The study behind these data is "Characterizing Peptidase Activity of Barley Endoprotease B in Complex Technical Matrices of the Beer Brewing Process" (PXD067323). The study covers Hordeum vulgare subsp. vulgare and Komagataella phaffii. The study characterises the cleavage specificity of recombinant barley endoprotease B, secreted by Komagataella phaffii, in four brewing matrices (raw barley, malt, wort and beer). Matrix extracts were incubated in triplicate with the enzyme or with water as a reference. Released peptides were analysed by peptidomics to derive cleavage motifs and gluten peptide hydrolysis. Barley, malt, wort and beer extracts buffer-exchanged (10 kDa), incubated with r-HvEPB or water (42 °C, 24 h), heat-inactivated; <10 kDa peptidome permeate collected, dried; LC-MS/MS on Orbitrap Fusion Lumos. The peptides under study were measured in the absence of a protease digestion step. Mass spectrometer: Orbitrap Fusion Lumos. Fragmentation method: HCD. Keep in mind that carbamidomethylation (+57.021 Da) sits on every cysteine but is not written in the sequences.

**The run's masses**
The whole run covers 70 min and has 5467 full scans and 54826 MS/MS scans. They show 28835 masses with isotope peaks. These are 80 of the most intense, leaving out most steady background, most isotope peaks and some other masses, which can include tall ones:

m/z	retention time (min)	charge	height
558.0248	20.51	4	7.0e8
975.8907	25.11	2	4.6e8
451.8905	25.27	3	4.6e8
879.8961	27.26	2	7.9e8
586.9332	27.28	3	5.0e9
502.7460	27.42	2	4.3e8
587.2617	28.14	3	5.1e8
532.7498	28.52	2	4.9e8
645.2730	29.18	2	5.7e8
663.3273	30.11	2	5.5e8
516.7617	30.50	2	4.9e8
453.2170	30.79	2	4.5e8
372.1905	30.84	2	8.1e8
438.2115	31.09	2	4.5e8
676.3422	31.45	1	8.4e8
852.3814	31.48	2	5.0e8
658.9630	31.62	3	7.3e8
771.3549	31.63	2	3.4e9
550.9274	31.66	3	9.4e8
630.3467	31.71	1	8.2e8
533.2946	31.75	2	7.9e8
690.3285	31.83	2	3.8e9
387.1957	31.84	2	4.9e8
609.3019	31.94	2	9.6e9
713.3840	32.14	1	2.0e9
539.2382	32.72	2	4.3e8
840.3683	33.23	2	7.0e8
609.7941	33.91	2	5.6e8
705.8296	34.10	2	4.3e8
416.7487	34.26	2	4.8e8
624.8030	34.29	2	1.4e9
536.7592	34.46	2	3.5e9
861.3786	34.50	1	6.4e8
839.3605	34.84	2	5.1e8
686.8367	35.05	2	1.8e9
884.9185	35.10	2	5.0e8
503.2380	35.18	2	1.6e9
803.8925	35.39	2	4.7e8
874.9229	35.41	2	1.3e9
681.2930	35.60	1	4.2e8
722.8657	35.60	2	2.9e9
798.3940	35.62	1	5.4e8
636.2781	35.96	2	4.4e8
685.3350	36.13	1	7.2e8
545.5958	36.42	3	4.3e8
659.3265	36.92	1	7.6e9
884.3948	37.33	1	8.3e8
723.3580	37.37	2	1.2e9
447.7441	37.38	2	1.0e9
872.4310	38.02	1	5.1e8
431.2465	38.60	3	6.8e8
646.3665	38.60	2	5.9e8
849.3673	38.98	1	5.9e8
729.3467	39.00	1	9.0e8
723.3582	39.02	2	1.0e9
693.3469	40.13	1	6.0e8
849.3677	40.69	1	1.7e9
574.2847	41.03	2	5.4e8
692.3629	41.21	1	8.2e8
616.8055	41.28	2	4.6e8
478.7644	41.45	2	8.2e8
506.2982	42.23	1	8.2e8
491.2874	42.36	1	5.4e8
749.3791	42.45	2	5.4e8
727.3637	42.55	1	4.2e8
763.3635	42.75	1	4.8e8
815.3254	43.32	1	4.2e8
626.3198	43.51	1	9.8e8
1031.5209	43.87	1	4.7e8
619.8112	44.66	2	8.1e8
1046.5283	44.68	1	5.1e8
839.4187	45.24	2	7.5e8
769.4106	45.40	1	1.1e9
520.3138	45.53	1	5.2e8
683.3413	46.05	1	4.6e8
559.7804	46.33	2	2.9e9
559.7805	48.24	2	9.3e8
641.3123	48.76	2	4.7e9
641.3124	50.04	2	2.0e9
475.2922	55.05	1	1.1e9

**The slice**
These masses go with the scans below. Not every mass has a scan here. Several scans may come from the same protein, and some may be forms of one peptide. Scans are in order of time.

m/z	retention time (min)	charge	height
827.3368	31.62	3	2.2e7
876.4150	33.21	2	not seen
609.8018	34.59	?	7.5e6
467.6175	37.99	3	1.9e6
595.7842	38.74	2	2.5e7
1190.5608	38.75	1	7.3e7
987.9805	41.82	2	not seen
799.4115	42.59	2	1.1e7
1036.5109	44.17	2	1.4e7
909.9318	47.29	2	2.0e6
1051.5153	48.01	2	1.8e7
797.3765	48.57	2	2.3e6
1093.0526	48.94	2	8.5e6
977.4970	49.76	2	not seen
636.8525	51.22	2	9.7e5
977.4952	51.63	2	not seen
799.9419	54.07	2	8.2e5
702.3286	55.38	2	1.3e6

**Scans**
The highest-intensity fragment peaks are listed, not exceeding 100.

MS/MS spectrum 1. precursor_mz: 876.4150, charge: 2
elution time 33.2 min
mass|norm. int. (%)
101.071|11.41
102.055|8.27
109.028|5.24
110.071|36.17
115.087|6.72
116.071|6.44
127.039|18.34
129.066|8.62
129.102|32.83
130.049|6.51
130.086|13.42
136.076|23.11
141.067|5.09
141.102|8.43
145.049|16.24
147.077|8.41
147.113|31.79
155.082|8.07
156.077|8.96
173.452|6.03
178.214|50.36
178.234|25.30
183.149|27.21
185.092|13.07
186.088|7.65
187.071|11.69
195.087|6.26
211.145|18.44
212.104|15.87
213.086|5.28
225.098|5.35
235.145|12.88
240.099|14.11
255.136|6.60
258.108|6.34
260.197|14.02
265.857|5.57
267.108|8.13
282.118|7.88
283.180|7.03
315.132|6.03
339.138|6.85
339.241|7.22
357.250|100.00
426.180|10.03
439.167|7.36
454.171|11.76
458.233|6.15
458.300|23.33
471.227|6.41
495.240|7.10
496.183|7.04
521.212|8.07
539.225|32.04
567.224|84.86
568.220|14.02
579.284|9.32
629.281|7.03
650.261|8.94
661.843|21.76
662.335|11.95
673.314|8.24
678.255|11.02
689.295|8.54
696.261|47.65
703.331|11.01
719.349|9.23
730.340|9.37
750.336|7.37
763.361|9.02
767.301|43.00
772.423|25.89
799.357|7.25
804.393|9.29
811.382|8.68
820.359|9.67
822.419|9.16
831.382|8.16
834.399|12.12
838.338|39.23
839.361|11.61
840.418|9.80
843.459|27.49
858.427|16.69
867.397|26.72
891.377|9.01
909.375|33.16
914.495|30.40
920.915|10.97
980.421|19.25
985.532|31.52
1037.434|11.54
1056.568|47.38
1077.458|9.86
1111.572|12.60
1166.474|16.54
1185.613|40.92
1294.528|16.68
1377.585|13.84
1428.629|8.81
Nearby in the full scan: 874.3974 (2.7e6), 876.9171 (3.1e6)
Rank 1: (+42.01)-ASGGDHEAAAAGEQTPLK
Confidence in the match: 99%
Other candidates: none
Assigned peaks:
ion	m/z
immonium Q	101.071
immonium E	102.055
immonium H	110.071
int AG	129.066
y1-H2O	129.102
y1-NH3	130.086
y1	147.113
int PL-CO	183.149
int GE	187.071
int PL	211.145
b3-H2O	240.099
b3	258.108
y2	260.197
int HE	267.108
b4	315.132
y3-H2O	339.241
y3	357.250
y4	458.300
a6	539.225
b6	567.224
y13++	661.843
b7-H2O	678.255
b15-H2O++	689.295
b7	696.261
y14++	719.349
b8	767.301
y7	772.423
y17-NH3++	811.382
b9	838.338
y8	843.459
precursor-H2O++	867.397
b10	909.375
y9	914.495
b11	980.421
y10	985.532
b12	1037.434
y11	1056.568
b13	1166.474
y12	1185.613
b14	1294.528
b15-H2O	1377.585

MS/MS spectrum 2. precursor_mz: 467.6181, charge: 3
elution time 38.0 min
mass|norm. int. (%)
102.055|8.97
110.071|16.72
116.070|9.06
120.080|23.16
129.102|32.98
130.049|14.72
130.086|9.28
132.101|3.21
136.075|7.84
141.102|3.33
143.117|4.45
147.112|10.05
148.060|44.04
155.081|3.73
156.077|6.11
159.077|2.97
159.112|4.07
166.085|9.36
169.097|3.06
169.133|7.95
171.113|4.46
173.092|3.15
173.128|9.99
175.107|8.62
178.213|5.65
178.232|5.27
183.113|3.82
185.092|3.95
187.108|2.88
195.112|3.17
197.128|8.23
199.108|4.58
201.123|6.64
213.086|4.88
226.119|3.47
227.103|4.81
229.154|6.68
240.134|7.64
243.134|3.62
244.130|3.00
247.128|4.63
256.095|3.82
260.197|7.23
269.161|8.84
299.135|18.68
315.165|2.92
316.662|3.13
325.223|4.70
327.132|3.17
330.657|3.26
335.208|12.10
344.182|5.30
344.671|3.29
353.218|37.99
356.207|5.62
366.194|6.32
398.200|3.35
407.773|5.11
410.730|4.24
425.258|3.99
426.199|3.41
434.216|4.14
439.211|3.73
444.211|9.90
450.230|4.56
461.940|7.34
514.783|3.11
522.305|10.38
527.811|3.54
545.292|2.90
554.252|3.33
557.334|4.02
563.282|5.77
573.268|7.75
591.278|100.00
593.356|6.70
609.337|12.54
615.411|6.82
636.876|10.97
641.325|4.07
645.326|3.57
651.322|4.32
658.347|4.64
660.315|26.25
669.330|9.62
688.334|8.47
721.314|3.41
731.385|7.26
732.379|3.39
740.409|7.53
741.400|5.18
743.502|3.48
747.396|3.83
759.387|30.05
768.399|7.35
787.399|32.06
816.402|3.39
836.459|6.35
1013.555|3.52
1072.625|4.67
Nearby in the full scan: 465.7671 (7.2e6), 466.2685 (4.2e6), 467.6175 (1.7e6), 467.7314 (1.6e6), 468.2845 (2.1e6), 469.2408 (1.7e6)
Rank 1: KSIEEAKEIILK
Confidence in the match: 90%
Other candidates: none
Assigned peaks:
ion	m/z
immonium E	102.055
y1-H2O	129.102
y1-NH3	130.086
y1	147.112
b2-NH3	199.108
y2	260.197
y7++	407.773
precursor-NH3+++	461.940
b9++	514.783
y9-H2O++	527.811
y10++	593.356
y5	615.411
y11++	636.876
b6-NH3	641.325
b6	658.347
y6	743.502
y9	1072.625

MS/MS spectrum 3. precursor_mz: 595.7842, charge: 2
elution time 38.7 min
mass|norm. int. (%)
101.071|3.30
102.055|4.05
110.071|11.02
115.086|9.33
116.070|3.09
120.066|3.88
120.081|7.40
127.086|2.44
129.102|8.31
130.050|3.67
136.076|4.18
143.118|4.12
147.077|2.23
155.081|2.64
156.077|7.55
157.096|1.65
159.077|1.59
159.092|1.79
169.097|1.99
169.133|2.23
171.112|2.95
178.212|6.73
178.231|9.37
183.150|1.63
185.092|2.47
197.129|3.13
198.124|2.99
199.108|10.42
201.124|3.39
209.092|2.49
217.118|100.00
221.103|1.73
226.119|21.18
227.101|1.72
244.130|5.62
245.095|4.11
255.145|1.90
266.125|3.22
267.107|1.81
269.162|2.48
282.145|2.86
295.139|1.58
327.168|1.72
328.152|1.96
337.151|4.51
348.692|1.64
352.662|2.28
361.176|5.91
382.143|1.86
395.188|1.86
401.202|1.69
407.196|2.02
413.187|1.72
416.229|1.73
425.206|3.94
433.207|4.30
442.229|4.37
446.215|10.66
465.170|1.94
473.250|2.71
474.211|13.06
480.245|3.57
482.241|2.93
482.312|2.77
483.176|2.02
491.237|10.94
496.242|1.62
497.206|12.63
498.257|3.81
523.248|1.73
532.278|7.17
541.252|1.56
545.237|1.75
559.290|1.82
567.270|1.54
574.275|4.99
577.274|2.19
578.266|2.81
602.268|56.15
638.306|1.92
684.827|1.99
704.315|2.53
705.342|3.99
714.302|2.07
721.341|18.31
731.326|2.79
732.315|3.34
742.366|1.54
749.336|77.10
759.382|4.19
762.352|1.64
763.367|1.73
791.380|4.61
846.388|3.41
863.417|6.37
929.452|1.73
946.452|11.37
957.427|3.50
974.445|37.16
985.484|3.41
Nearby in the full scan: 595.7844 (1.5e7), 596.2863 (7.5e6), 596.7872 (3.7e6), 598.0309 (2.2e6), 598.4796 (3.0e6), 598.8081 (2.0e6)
Rank 1: (-17.03)-QPQHQFPQPT
Confidence in the match: 98%
Other candidates: none
Assigned peaks:
ion	m/z
immonium Q	101.071
y1-H2O	102.055
immonium H	110.071
y1	120.066
immonium F	120.081
int PQ-CO	198.124
y2-H2O	199.108
b2	209.092
y2	217.118
int PQ	226.119
int QH	266.125
y3-H2O	327.168
y3-NH3	328.152
b3	337.151
y4-NH3	425.206
y4	442.229
a4	446.215
b4	474.211
int PQHQ	491.237
int QHQF	541.252
a5	574.275
b5	602.268
int PQHQF	638.306
a6	721.341
b6-H2O	731.326
b6-NH3	732.315
b6	749.336
b7	846.388
a8	946.452
b8-NH3	957.427
b8	974.445

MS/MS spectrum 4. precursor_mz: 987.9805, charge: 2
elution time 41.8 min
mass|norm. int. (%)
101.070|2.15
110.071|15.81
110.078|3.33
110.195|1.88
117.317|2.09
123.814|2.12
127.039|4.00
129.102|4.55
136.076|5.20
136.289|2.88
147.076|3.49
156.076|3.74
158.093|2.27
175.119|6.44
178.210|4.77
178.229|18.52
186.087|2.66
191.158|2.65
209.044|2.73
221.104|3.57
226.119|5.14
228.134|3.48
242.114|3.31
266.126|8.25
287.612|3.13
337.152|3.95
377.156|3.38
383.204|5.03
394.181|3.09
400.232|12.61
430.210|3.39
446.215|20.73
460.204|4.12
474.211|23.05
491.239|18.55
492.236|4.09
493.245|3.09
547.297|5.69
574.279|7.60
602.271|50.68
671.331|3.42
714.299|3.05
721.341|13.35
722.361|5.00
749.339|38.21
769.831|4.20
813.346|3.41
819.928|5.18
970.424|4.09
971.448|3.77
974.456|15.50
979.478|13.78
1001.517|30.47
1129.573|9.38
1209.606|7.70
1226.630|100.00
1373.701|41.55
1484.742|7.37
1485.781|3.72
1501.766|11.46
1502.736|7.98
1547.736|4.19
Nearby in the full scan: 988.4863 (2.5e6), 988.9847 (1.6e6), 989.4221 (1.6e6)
Compared with scan 3, this peptide measures about 784.39 Da heavier. Shared peaks include that scan's b3, b4, b5, b6 and b8. Shifted by that mass: that scan's y2 to 1001.517 (y8 here), y4 to 1226.630 (y10 here).
Rank 1: (-17.03)-QPQHQFPQPTQQFPQR
Confidence in the match: 99%
Other candidates: none
Assigned peaks:
ion	m/z
immonium Q	101.070
immonium H	110.071
y1-NH3	158.093
y1	175.119
int PQ	226.119
int QH	266.126
b3	337.152
y3-NH3	383.204
y3	400.232
a4	446.215
b4	474.211
int PQHQ	491.239
y4	547.297
a5	574.279
b5	602.271
a6	721.341
b6	749.339
b8	974.456
precursor-NH3++	979.478
y8	1001.517
y9	1129.573
y10-NH3	1209.606
y10	1226.630
y11	1373.701
y12-NH3	1484.742
y12	1501.766

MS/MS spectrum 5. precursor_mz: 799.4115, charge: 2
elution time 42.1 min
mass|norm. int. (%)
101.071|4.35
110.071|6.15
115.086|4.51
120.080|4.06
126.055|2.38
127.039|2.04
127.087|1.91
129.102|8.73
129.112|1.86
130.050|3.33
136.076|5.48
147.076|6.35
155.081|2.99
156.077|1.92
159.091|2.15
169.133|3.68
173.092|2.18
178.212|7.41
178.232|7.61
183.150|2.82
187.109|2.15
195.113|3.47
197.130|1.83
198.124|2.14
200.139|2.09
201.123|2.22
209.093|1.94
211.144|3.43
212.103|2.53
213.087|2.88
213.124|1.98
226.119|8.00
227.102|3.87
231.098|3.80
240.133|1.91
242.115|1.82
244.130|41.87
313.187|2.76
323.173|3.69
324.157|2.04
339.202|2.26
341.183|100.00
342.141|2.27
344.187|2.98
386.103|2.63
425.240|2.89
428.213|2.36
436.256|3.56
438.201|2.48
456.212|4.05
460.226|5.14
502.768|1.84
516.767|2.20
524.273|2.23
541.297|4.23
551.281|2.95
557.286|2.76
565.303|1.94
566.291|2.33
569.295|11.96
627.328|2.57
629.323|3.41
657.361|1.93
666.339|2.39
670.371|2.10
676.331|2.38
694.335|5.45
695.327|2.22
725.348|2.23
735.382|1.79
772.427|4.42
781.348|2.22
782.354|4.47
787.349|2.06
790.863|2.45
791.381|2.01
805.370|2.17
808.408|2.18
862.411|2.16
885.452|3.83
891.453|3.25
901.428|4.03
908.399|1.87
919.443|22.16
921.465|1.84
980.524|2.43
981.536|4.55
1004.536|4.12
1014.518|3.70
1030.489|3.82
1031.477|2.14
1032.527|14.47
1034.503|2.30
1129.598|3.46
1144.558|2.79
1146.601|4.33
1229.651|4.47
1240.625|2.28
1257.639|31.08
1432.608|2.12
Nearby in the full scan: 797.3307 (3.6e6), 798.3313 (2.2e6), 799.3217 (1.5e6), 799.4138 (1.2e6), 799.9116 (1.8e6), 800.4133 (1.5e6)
Rank 1: LPQPPHQSFPQPPQ
Confidence in the match: 99%
Other candidates: none
Assigned peaks:
ion	m/z
immonium Q	101.071
immonium H	110.071
immonium F	120.080
y1-NH3	130.050
y1	147.076
a2	183.150
int PP	195.113
b2	211.144
y2-H2O	226.119
y2-NH3	227.102
y2	244.130
y3-H2O	323.173
y3-NH3	324.157
b3	339.202
y3	341.183
b4	436.256
b9++	516.767
int PQPPH	557.286
y5	566.291
b11++	629.323
b6	670.371
y12++	694.335
b8	885.452
a9	1004.536
b9-H2O	1014.518
b9	1032.527
y10-H2O	1144.558
a11	1229.651
b11	1257.639

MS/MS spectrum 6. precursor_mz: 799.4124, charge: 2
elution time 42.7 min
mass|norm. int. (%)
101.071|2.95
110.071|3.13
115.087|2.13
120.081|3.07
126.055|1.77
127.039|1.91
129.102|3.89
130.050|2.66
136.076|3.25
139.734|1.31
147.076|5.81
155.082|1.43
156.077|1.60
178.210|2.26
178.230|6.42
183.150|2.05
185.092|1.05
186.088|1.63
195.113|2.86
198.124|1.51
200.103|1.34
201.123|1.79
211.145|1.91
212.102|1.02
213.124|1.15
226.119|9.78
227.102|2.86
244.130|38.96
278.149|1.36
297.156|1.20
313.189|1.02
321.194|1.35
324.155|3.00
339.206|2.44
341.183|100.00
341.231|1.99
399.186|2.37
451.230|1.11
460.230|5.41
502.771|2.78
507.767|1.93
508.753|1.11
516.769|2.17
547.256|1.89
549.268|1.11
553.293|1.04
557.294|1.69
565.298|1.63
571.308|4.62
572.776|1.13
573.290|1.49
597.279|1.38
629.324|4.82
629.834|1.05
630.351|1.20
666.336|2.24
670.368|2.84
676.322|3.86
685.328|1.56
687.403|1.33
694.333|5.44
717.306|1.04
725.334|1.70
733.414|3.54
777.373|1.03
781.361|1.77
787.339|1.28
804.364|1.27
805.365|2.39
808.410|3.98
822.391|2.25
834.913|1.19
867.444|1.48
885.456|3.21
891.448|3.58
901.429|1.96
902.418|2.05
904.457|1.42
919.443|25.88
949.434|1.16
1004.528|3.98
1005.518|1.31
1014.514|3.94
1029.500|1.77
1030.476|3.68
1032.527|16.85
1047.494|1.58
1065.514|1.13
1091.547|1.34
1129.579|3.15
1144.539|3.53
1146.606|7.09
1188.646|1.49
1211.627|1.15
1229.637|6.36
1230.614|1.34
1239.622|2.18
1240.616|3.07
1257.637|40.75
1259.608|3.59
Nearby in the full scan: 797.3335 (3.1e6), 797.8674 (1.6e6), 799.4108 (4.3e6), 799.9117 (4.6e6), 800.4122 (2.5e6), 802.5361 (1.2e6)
Same precursor as scan 5. The peaks in common include scan 5's b8, b9, b9++, b11, b11++, y1, y2 and y3.
Rank 1: LPQPPHQSFPQPPQ
Confidence in the match: 99%
Other candidates: none
Assigned peaks:
ion	m/z
immonium Q	101.071
immonium H	110.071
immonium F	120.081
y1-NH3	130.050
y1	147.076
a2	183.150
int PP	195.113
b2	211.145
y2-H2O	226.119
y2-NH3	227.102
y2	244.130
b3-H2O	321.194
y3-NH3	324.155
b3	339.206
y3	341.183
y4-H2O	451.230
int QPPH	460.230
b9-H2O++	507.767
b9++	516.769
y5-NH3	549.268
b10++	565.298
y10-H2O++	572.776
int PHQSF	597.279
b11++	629.324
b6	670.368
y12-H2O++	685.328
int PPHQSF	694.333
b8-H2O	867.444
b8	885.456
a9	1004.528
b9-H2O	1014.514
b9	1032.527
y9-H2O	1047.494
y9	1065.514
b10	1129.579
a11	1229.637
b11-H2O	1239.622
b11-NH3	1240.616
b11	1257.637
y11	1259.608

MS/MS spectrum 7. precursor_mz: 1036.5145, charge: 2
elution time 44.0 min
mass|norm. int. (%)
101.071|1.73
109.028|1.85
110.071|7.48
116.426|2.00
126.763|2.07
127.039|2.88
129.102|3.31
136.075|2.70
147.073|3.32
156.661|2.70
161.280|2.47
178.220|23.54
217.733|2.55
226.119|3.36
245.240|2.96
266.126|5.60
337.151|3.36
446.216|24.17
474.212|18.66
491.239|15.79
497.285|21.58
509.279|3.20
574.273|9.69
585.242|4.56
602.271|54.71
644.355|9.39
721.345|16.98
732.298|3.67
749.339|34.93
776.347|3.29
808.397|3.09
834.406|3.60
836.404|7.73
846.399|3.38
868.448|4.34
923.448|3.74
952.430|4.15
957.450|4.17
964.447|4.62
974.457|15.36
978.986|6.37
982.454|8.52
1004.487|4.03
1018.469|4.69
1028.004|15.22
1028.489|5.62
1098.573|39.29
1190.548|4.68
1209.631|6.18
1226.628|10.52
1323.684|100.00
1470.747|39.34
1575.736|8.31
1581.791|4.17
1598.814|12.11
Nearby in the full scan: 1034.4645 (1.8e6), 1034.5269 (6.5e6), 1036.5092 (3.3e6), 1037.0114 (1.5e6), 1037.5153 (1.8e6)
Compared with scan 4, the neutral mass is about 97.07 Da heavier. The peaks in common include scan 4's b3, b4, b5, b6 and b8. Moved by the same mass: that scan's y4 to 644.355 (y5 here), y8 to 1098.573 (y9 here), y9 to 1226.628 (y10 here), y10 to 1323.684 (y11 here), y11 to 1470.747 (y12 here).
Rank 1: (-17.03)-QPQHQFPQPTQQFPQRP
Confidence in the match: 99%
Other candidates: none
Assigned peaks:
ion	m/z
immonium Q	101.071
immonium H	110.071
int PQ	226.119
int QH	266.126
b3	337.151
a4	446.216
b4	474.212
int PQHQ	491.239
y4	497.285
a5	574.273
b5-NH3	585.242
b5	602.271
y5	644.355
a6	721.345
b6	749.339
b7	846.399
y14++	868.448
b8	974.457
b16++	978.986
precursor-NH3++	1028.004
y9	1098.573
y10	1226.628
y11	1323.684
y12	1470.747
b13	1575.736
y13-NH3	1581.791
y13	1598.814

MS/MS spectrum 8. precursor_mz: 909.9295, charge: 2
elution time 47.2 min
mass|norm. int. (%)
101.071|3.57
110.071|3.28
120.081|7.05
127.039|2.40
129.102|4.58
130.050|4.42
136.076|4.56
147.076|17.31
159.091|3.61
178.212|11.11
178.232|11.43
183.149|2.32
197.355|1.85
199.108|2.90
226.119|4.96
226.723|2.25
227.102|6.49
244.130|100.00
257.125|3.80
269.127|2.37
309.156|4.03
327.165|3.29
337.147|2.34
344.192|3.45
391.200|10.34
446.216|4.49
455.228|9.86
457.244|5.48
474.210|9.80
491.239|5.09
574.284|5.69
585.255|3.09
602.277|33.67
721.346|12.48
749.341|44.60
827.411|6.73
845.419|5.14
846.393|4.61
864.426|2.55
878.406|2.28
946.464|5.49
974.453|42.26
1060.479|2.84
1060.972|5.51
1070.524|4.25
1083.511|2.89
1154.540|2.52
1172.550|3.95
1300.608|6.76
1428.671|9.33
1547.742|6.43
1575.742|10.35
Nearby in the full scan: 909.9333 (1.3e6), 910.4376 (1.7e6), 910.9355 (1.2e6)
Relative to scan 4, this peptide measures about 156.10 Da lighter. The peaks in common include that scan's b3, b4, b5, b6 and b8. Moved by the same mass: that scan's y3 to 244.130 (y2 here), y4 to 391.200 (y3 here), y8 to 845.419 (y7 here), y10 to 1070.524 (y9 here).
Rank 1: (-17.03)-QPQHQFPQPTQQFPQ
Confidence in the match: 99%
Other candidates: none
Assigned peaks:
ion	m/z
immonium Q	101.071
immonium H	110.071
immonium F	120.081
y1-NH3	130.050
y1	147.076
int PT	199.108
y2-H2O	226.119
y2-NH3	227.102
y2	244.130
int QQ	257.125
a3	309.156
int QPT	327.165
b3	337.147
y3	391.200
a4	446.216
int QPTQ	455.228
b4	474.210
int PQHQ	491.239
b5	602.277
a6	721.346
b6	749.341
y7-H2O	827.411
y7	845.419
b7	846.393
b8	974.453
y9	1070.524
b10-H2O	1154.540
b10	1172.550
b11	1300.608
b12	1428.671
a13	1547.742
b13	1575.742

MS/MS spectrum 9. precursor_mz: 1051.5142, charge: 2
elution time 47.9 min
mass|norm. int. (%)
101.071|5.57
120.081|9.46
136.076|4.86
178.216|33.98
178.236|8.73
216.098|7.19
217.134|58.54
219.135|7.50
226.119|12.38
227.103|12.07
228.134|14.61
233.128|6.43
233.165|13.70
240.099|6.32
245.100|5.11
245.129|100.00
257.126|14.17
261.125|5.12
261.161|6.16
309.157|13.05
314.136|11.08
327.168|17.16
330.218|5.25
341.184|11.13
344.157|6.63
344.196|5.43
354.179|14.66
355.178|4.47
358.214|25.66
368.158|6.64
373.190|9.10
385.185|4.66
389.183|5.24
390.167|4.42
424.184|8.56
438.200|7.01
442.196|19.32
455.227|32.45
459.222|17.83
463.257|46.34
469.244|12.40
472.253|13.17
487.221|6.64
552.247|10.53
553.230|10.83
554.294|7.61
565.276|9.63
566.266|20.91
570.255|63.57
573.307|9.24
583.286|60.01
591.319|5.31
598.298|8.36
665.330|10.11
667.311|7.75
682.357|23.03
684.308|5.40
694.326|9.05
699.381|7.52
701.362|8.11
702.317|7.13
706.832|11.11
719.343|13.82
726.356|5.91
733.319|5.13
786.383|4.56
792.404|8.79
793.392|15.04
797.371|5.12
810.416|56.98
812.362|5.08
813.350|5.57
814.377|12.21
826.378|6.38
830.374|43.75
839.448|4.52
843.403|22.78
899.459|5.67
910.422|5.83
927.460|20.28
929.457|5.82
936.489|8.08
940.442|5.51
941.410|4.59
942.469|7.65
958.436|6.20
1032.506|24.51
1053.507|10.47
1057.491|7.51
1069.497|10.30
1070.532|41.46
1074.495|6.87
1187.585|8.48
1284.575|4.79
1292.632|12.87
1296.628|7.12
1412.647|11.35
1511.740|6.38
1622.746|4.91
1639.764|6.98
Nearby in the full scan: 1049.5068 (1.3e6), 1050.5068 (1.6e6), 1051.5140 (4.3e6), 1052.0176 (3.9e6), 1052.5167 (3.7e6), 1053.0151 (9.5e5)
Rank 1: VQPTQQQPYPESQQPFIS
Confidence in the match: 99%
Other candidates: none
Assigned peaks:
ion	m/z
immonium Q	101.071
immonium F	120.081
immonium Y	136.076
y2	219.135
b2	228.134
int QPT-H2O	309.157
int PES	314.136
int QPT	327.168
int SQQ	344.157
int QQP	354.179
int PFI	358.214
int QPF	373.190
int QQQ	385.185
int QPY	389.183
int YPE	390.167
int PESQ	442.196
int QPTQ	455.227
y4	463.257
int PYPE	487.221
b5	554.294
int PESQQ	570.255
y5-H2O	573.307
int PTQQQ	583.286
y5	591.319
b6-NH3	665.330
int PESQQP	667.311
b6	682.357
y6-H2O	701.362
int PYPESQ	702.317
b7-H2O	792.404
b7-NH3	793.392
b7	810.416
y9	1032.506
b9-NH3	1053.507
b9	1070.532
y11	1292.632
b11	1296.628
b13	1511.740
b14-NH3	1622.746
b14	1639.764

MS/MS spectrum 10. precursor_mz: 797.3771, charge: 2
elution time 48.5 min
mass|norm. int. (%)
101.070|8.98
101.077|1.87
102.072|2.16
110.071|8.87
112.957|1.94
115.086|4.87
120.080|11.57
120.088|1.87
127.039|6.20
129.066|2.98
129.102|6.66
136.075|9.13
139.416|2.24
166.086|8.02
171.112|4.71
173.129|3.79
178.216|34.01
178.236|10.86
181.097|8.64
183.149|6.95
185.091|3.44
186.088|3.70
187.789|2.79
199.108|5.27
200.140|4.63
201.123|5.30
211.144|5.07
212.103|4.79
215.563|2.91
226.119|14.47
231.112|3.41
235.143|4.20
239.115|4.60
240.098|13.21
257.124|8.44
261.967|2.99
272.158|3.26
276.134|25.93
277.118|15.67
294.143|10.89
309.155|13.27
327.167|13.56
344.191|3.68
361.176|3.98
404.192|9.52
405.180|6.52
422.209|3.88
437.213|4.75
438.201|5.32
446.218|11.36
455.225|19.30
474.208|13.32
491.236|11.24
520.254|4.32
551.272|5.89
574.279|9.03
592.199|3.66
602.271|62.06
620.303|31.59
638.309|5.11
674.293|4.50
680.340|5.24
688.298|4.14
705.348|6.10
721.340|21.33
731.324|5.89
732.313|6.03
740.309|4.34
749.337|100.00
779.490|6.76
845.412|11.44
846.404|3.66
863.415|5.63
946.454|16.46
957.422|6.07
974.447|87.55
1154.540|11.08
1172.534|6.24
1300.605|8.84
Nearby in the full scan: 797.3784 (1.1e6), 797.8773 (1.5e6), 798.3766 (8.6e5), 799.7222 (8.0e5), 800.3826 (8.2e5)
Relative to scan 8, this peptide measures about 225.10 Da lighter. The peaks in common include scan 8's b4, b5, b6, b8, b10 and b11. Moved by the same mass: scan 8's y7 to 620.303 (y5 here), y9 to 845.412 (y7 here).
Rank 1: (-17.03)-QPQHQFPQPTQQF
Confidence in the match: 99%
Other candidates: none
Assigned peaks:
ion	m/z
immonium Q	101.070
immonium H	110.071
immonium F	120.080
y1	166.086
int PT-CO	171.112
a2	181.097
int PT	199.108
int PQ	226.119
int QQ	257.124
y2-H2O	276.134
y2-NH3	277.118
y2	294.143
a3	309.155
int QPT	327.167
y3-H2O	404.192
y3-NH3	405.180
y3	422.209
a4	446.218
int QPTQ	455.225
b4	474.208
int PQHQ	491.236
b5	602.271
y5	620.303
int PQPTQQ	680.340
a6	721.340
b6-H2O	731.324
b6-NH3	732.313
b6	749.337
y7	845.412
a8	946.454
b8-NH3	957.422
b8	974.447
b10-H2O	1154.540
b10	1172.534
b11	1300.605

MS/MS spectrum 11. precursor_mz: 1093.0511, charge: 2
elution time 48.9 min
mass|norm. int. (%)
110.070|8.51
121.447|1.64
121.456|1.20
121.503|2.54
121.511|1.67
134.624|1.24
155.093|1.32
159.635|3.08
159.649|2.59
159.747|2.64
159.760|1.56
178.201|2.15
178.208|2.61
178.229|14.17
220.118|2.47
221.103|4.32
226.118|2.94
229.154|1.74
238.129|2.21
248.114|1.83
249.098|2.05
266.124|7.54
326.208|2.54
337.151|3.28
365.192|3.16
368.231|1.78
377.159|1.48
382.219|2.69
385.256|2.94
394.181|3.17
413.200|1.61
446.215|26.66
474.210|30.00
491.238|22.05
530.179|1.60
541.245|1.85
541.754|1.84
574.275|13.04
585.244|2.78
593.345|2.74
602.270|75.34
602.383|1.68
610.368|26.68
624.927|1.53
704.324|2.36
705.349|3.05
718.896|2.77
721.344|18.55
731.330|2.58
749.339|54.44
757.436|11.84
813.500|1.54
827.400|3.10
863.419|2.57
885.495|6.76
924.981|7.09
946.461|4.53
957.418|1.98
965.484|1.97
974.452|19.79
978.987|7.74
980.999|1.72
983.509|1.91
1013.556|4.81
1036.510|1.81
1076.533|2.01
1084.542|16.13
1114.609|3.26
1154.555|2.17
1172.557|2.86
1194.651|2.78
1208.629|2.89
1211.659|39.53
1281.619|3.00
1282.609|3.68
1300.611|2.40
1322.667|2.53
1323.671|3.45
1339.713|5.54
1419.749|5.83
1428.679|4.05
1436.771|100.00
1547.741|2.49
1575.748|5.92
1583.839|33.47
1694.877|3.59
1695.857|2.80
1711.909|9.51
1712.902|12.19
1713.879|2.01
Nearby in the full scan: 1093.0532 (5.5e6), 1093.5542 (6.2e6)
Relative to scan 7, this peptide measures about 113.07 Da heavier. Shared peaks include that scan's b3, b4, b5, b6, b8, b13 and b16++. Shifted by that mass: scan 7's y4 to 610.368 (y5 here), y5 to 757.436 (y6 here), y9 to 1211.659 (y10 here), y10 to 1339.713 (y11 here), y11 to 1436.771 (y12 here).
Rank 1: (-17.03)-QPQHQFPQPTQQFPQRPL
Confidence in the match: 99%
Other candidates: none
Assigned peaks:
ion	m/z
immonium H	110.070
int PQ	226.118
y2	229.154
int QH-CO	238.129
int QH	266.124
b3	337.151
y3-NH3	368.231
int PQR	382.219
y3	385.256
a4	446.215
b4	474.210
int PQHQ	491.238
a5	574.275
b5-NH3	585.244
y5-NH3	593.345
b5	602.270
y5	610.368
y12++	718.896
a6	721.344
b6-H2O	731.330
b6	749.339
y6	757.436
y7	885.495
y15++	924.981
a8	946.461
b8-NH3	957.418
b8	974.452
b16++	978.987
y8	1013.556
precursor-NH3++	1084.542
y9	1114.609
b10-H2O	1154.555
b10	1172.557
y10	1211.659
b11-H2O	1282.609
b11	1300.611
y11	1339.713
y12-NH3	1419.749
b12	1428.679
y12	1436.771
a13	1547.741
b13	1575.748
y13	1583.839
y14-NH3	1694.877
y14	1711.909
y14 iso1	1712.902

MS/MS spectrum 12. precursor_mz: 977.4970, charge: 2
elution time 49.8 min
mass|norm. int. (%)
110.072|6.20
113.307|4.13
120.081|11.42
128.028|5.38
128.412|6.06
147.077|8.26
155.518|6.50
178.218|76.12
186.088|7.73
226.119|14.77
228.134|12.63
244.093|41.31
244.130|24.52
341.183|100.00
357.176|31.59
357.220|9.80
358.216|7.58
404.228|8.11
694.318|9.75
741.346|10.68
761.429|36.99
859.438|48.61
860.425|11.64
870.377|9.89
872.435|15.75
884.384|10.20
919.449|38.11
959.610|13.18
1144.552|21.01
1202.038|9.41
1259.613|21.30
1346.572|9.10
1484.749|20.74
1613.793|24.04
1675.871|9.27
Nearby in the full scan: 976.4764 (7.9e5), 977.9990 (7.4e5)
Relative to scan 6, the neutral mass is about 356.17 Da heavier. Shared peaks include that scan's y1, y2, y3 and y11. Moved by the same mass: that scan's b11 to 1613.793 (b14 here).
Rank 1: DQLLPQPPHQSFPQPPQ
Confidence in the match: 90%
Other candidates: none
Assigned peaks:
ion	m/z
immonium H	110.072
immonium F	120.081
y1	147.077
y2-H2O	226.119
b2	244.093
y2	244.130
y3	341.183
b3	357.176
y10-H2O	1144.552
y11	1259.613
y13	1484.749
b14	1613.793

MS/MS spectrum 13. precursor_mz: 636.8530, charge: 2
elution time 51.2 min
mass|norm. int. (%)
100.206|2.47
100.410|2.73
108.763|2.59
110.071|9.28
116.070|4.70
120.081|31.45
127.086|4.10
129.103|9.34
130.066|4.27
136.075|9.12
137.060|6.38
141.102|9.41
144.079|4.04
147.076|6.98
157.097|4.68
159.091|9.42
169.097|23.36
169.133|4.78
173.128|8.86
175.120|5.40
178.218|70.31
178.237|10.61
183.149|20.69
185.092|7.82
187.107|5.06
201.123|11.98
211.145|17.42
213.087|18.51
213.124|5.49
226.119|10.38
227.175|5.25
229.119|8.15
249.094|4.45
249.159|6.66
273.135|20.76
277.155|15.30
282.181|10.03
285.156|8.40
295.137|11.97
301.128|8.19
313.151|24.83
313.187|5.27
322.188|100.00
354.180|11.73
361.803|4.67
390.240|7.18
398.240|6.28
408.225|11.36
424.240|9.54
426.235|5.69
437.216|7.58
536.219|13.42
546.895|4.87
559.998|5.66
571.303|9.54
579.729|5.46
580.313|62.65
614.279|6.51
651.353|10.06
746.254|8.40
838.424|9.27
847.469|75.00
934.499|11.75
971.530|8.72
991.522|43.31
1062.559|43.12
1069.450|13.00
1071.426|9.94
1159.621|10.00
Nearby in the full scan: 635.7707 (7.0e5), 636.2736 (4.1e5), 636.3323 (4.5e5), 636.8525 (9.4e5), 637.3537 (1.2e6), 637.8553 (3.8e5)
Rank 1: LPAGSPVTLDFR
Confidence in the match: 99%
Other candidates: none
Assigned peaks:
ion	m/z
immonium F	120.081
int PA-CO	141.102
int SP-CO	157.097
int PA	169.097
int VT-CO	173.128
y1	175.120
a2	183.149
int SP	185.092
int VT	201.123
b2	211.145
int PAG	226.119
int LD	229.119
b3	282.181
int PAGS	313.151
y2	322.188
a5	398.240
b5-H2O	408.225
y7++	424.240
b5	426.235
y3	437.216
y11-H2O++	571.303
y11++	580.313
y5	651.353
y7	847.469
y8	934.499
y9	991.522
y10	1062.559
y11	1159.621

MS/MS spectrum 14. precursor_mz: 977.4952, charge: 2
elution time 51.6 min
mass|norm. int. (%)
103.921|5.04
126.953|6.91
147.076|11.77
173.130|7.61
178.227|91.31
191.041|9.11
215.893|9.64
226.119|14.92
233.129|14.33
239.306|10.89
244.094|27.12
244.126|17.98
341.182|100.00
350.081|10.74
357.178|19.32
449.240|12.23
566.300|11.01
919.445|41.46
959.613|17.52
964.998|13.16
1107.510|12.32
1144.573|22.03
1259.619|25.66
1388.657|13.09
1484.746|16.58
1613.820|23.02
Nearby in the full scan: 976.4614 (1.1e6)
The same precursor as scan 12, but 2 min later. Recurring here: scan 12's b2, b3, b14, y1, y2, y3, y11 and y13.
Rank 1: DQLLPQPPHQSFPQPPQ
Confidence in the match: 99%
Other candidates: none
Assigned peaks:
ion	m/z
y1	147.076
y2-H2O	226.119
b2	244.094
y2	244.126
y3	341.182
b3	357.178
y5	566.300
y10-H2O	1144.573
y11	1259.619
y13	1484.746
b14	1613.820

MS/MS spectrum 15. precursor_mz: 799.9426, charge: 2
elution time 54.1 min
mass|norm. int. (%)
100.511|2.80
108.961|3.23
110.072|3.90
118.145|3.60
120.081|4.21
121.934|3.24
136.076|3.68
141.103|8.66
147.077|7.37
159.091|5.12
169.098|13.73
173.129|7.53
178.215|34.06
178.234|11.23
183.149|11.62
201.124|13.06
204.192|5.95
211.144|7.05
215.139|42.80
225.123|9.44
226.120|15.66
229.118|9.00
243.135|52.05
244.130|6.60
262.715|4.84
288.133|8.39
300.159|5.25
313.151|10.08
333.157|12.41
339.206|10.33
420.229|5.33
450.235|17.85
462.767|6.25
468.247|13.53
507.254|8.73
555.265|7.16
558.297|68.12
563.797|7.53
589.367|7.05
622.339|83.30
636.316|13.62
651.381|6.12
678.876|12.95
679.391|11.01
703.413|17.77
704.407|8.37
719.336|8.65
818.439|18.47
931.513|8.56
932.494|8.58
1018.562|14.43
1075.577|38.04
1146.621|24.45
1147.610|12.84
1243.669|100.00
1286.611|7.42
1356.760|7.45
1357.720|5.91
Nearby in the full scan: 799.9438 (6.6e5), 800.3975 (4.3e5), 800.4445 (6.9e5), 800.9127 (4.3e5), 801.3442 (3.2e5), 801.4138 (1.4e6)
Rank 1: EILPAGSIDNTTRLV
Confidence in the match: 99%
Other candidates: none
Assigned peaks:
ion	m/z
int PA-CO	141.103
int PA	169.098
int SI-CO	173.129
int LP-CO	183.149
int SI	201.124
int LP	211.144
a2	215.139
b2-H2O	225.123
int PAG	226.120
int ID	229.118
b2	243.135
int PAGS	313.151
int LPAG	339.206
y5	589.367
y12++	622.339
y13++	678.876
y6	703.413
y7	818.439
y8	931.513
y9	1018.562
y10	1075.577
y11	1146.621
y12	1243.669
y13	1356.760

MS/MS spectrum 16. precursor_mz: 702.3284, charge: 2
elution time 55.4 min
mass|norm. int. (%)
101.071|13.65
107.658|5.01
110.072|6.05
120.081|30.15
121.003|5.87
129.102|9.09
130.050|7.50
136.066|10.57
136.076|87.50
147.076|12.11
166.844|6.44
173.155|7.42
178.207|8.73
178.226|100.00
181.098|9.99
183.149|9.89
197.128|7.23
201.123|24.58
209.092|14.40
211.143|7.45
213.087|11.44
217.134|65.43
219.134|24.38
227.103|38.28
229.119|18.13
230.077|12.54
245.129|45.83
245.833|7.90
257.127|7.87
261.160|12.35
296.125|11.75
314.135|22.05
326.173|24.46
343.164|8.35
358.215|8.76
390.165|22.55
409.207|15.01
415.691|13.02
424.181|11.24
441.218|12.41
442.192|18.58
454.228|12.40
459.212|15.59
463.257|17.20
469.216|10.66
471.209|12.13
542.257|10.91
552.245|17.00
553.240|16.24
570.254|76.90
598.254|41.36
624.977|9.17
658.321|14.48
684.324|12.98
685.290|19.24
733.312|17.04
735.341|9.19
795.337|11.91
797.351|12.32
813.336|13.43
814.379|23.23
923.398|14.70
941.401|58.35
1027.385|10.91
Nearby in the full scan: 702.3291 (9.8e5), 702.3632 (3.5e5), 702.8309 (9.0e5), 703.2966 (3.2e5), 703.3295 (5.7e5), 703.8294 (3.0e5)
Relative to scan 9, this peptide measures about 698.37 Da lighter. Recurring here: that scan's y2 and y4. Shifted by that mass: scan 9's b11 to 598.254 (b5 here), b14 to 941.401 (b8 here).
Rank 1: (-17.03)-QPYPESQQPFIS
Confidence in the match: 95%
Other candidates: none
Assigned peaks:
ion	m/z
immonium Q	101.071
immonium F	120.081
immonium Y	136.076
a2	181.098
y2-H2O	201.123
b2	209.092
y2	219.134
int PES-H2O	296.125
int PES	314.135
int PFI	358.215
int YPE	390.165
a4	441.218
int PESQ	442.192
y4	463.257
b4	469.216
a5	570.254
b5	598.254
b6	685.290
b7-H2O	795.337
b7	813.336
b8-H2O	923.398
b8	941.401

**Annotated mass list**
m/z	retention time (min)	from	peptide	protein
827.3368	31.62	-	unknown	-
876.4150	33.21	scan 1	(+42.01)-ASGGDHEAAAAGEQTPLK	MBD domain-containing protein (A0A8I6Y5Z6)
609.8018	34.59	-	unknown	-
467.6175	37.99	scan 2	KSIEEAKEIILK	Subtilisin-chymotrypsin inhibitor-2A (A0A8I6WDJ1)
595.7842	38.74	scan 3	(-17.03)-QPQHQFPQPT	Gamma 1 hordein (I6SJ17)
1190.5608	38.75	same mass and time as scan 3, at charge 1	(-17.03)-QPQHQFPQPT	Gamma 1 hordein (I6SJ17)
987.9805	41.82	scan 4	(-17.03)-QPQHQFPQPTQQFPQR	Gamma 1 hordein (I6SJ17)
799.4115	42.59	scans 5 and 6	LPQPPHQSFPQPPQ	Gamma 1 hordein (I6SJ17)
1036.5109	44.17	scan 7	(-17.03)-QPQHQFPQPTQQFPQRP	Gamma 1 hordein (I6SJ17)
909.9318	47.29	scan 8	(-17.03)-QPQHQFPQPTQQFPQ	Gamma 1 hordein (I6SJ17)
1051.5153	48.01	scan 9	VQPTQQQPYPESQQPFIS	Gamma 1 hordein (I6SJ17)
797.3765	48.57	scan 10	(-17.03)-QPQHQFPQPTQQF	Gamma 1 hordein (I6SJ17)
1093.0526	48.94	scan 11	(-17.03)-QPQHQFPQPTQQFPQRPL	Gamma 1 hordein (I6SJ17)
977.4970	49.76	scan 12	DQLLPQPPHQSFPQPPQ	Gamma 1 hordein (I6SJ17)
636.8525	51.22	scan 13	LPAGSPVTLDFR	Subtilisin-chymotrypsin inhibitor-2A (A0A8I6WDJ1)
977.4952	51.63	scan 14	DQLLPQPPHQSFPQPPQ	Gamma 1 hordein (I6SJ17)
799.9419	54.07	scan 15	EILPAGSIDNTTRLV	Serpin domain-containing protein (A0A8I6YMY5)
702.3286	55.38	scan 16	(-17.03)-QPYPESQQPFIS	Gamma 1 hordein (I6SJ17)

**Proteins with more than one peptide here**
- Scans 2 and 13: 2 peptides of Subtilisin-chymotrypsin inhibitor-2A (LOC123404592, A0A8I6WDJ1, Hordeum vulgare). These scans cover residues 24-35 and 45-56 of its 74 residues.
- Scans 3, 4, 5, 6, 7, 8, 9, 10, 11, 12, 14 and 16: 10 peptides of Gamma 1 hordein (I6SJ17, Hordeum vulgare). These scans cover residues 29-46, 77-94 and 106-122 of its 305 residues.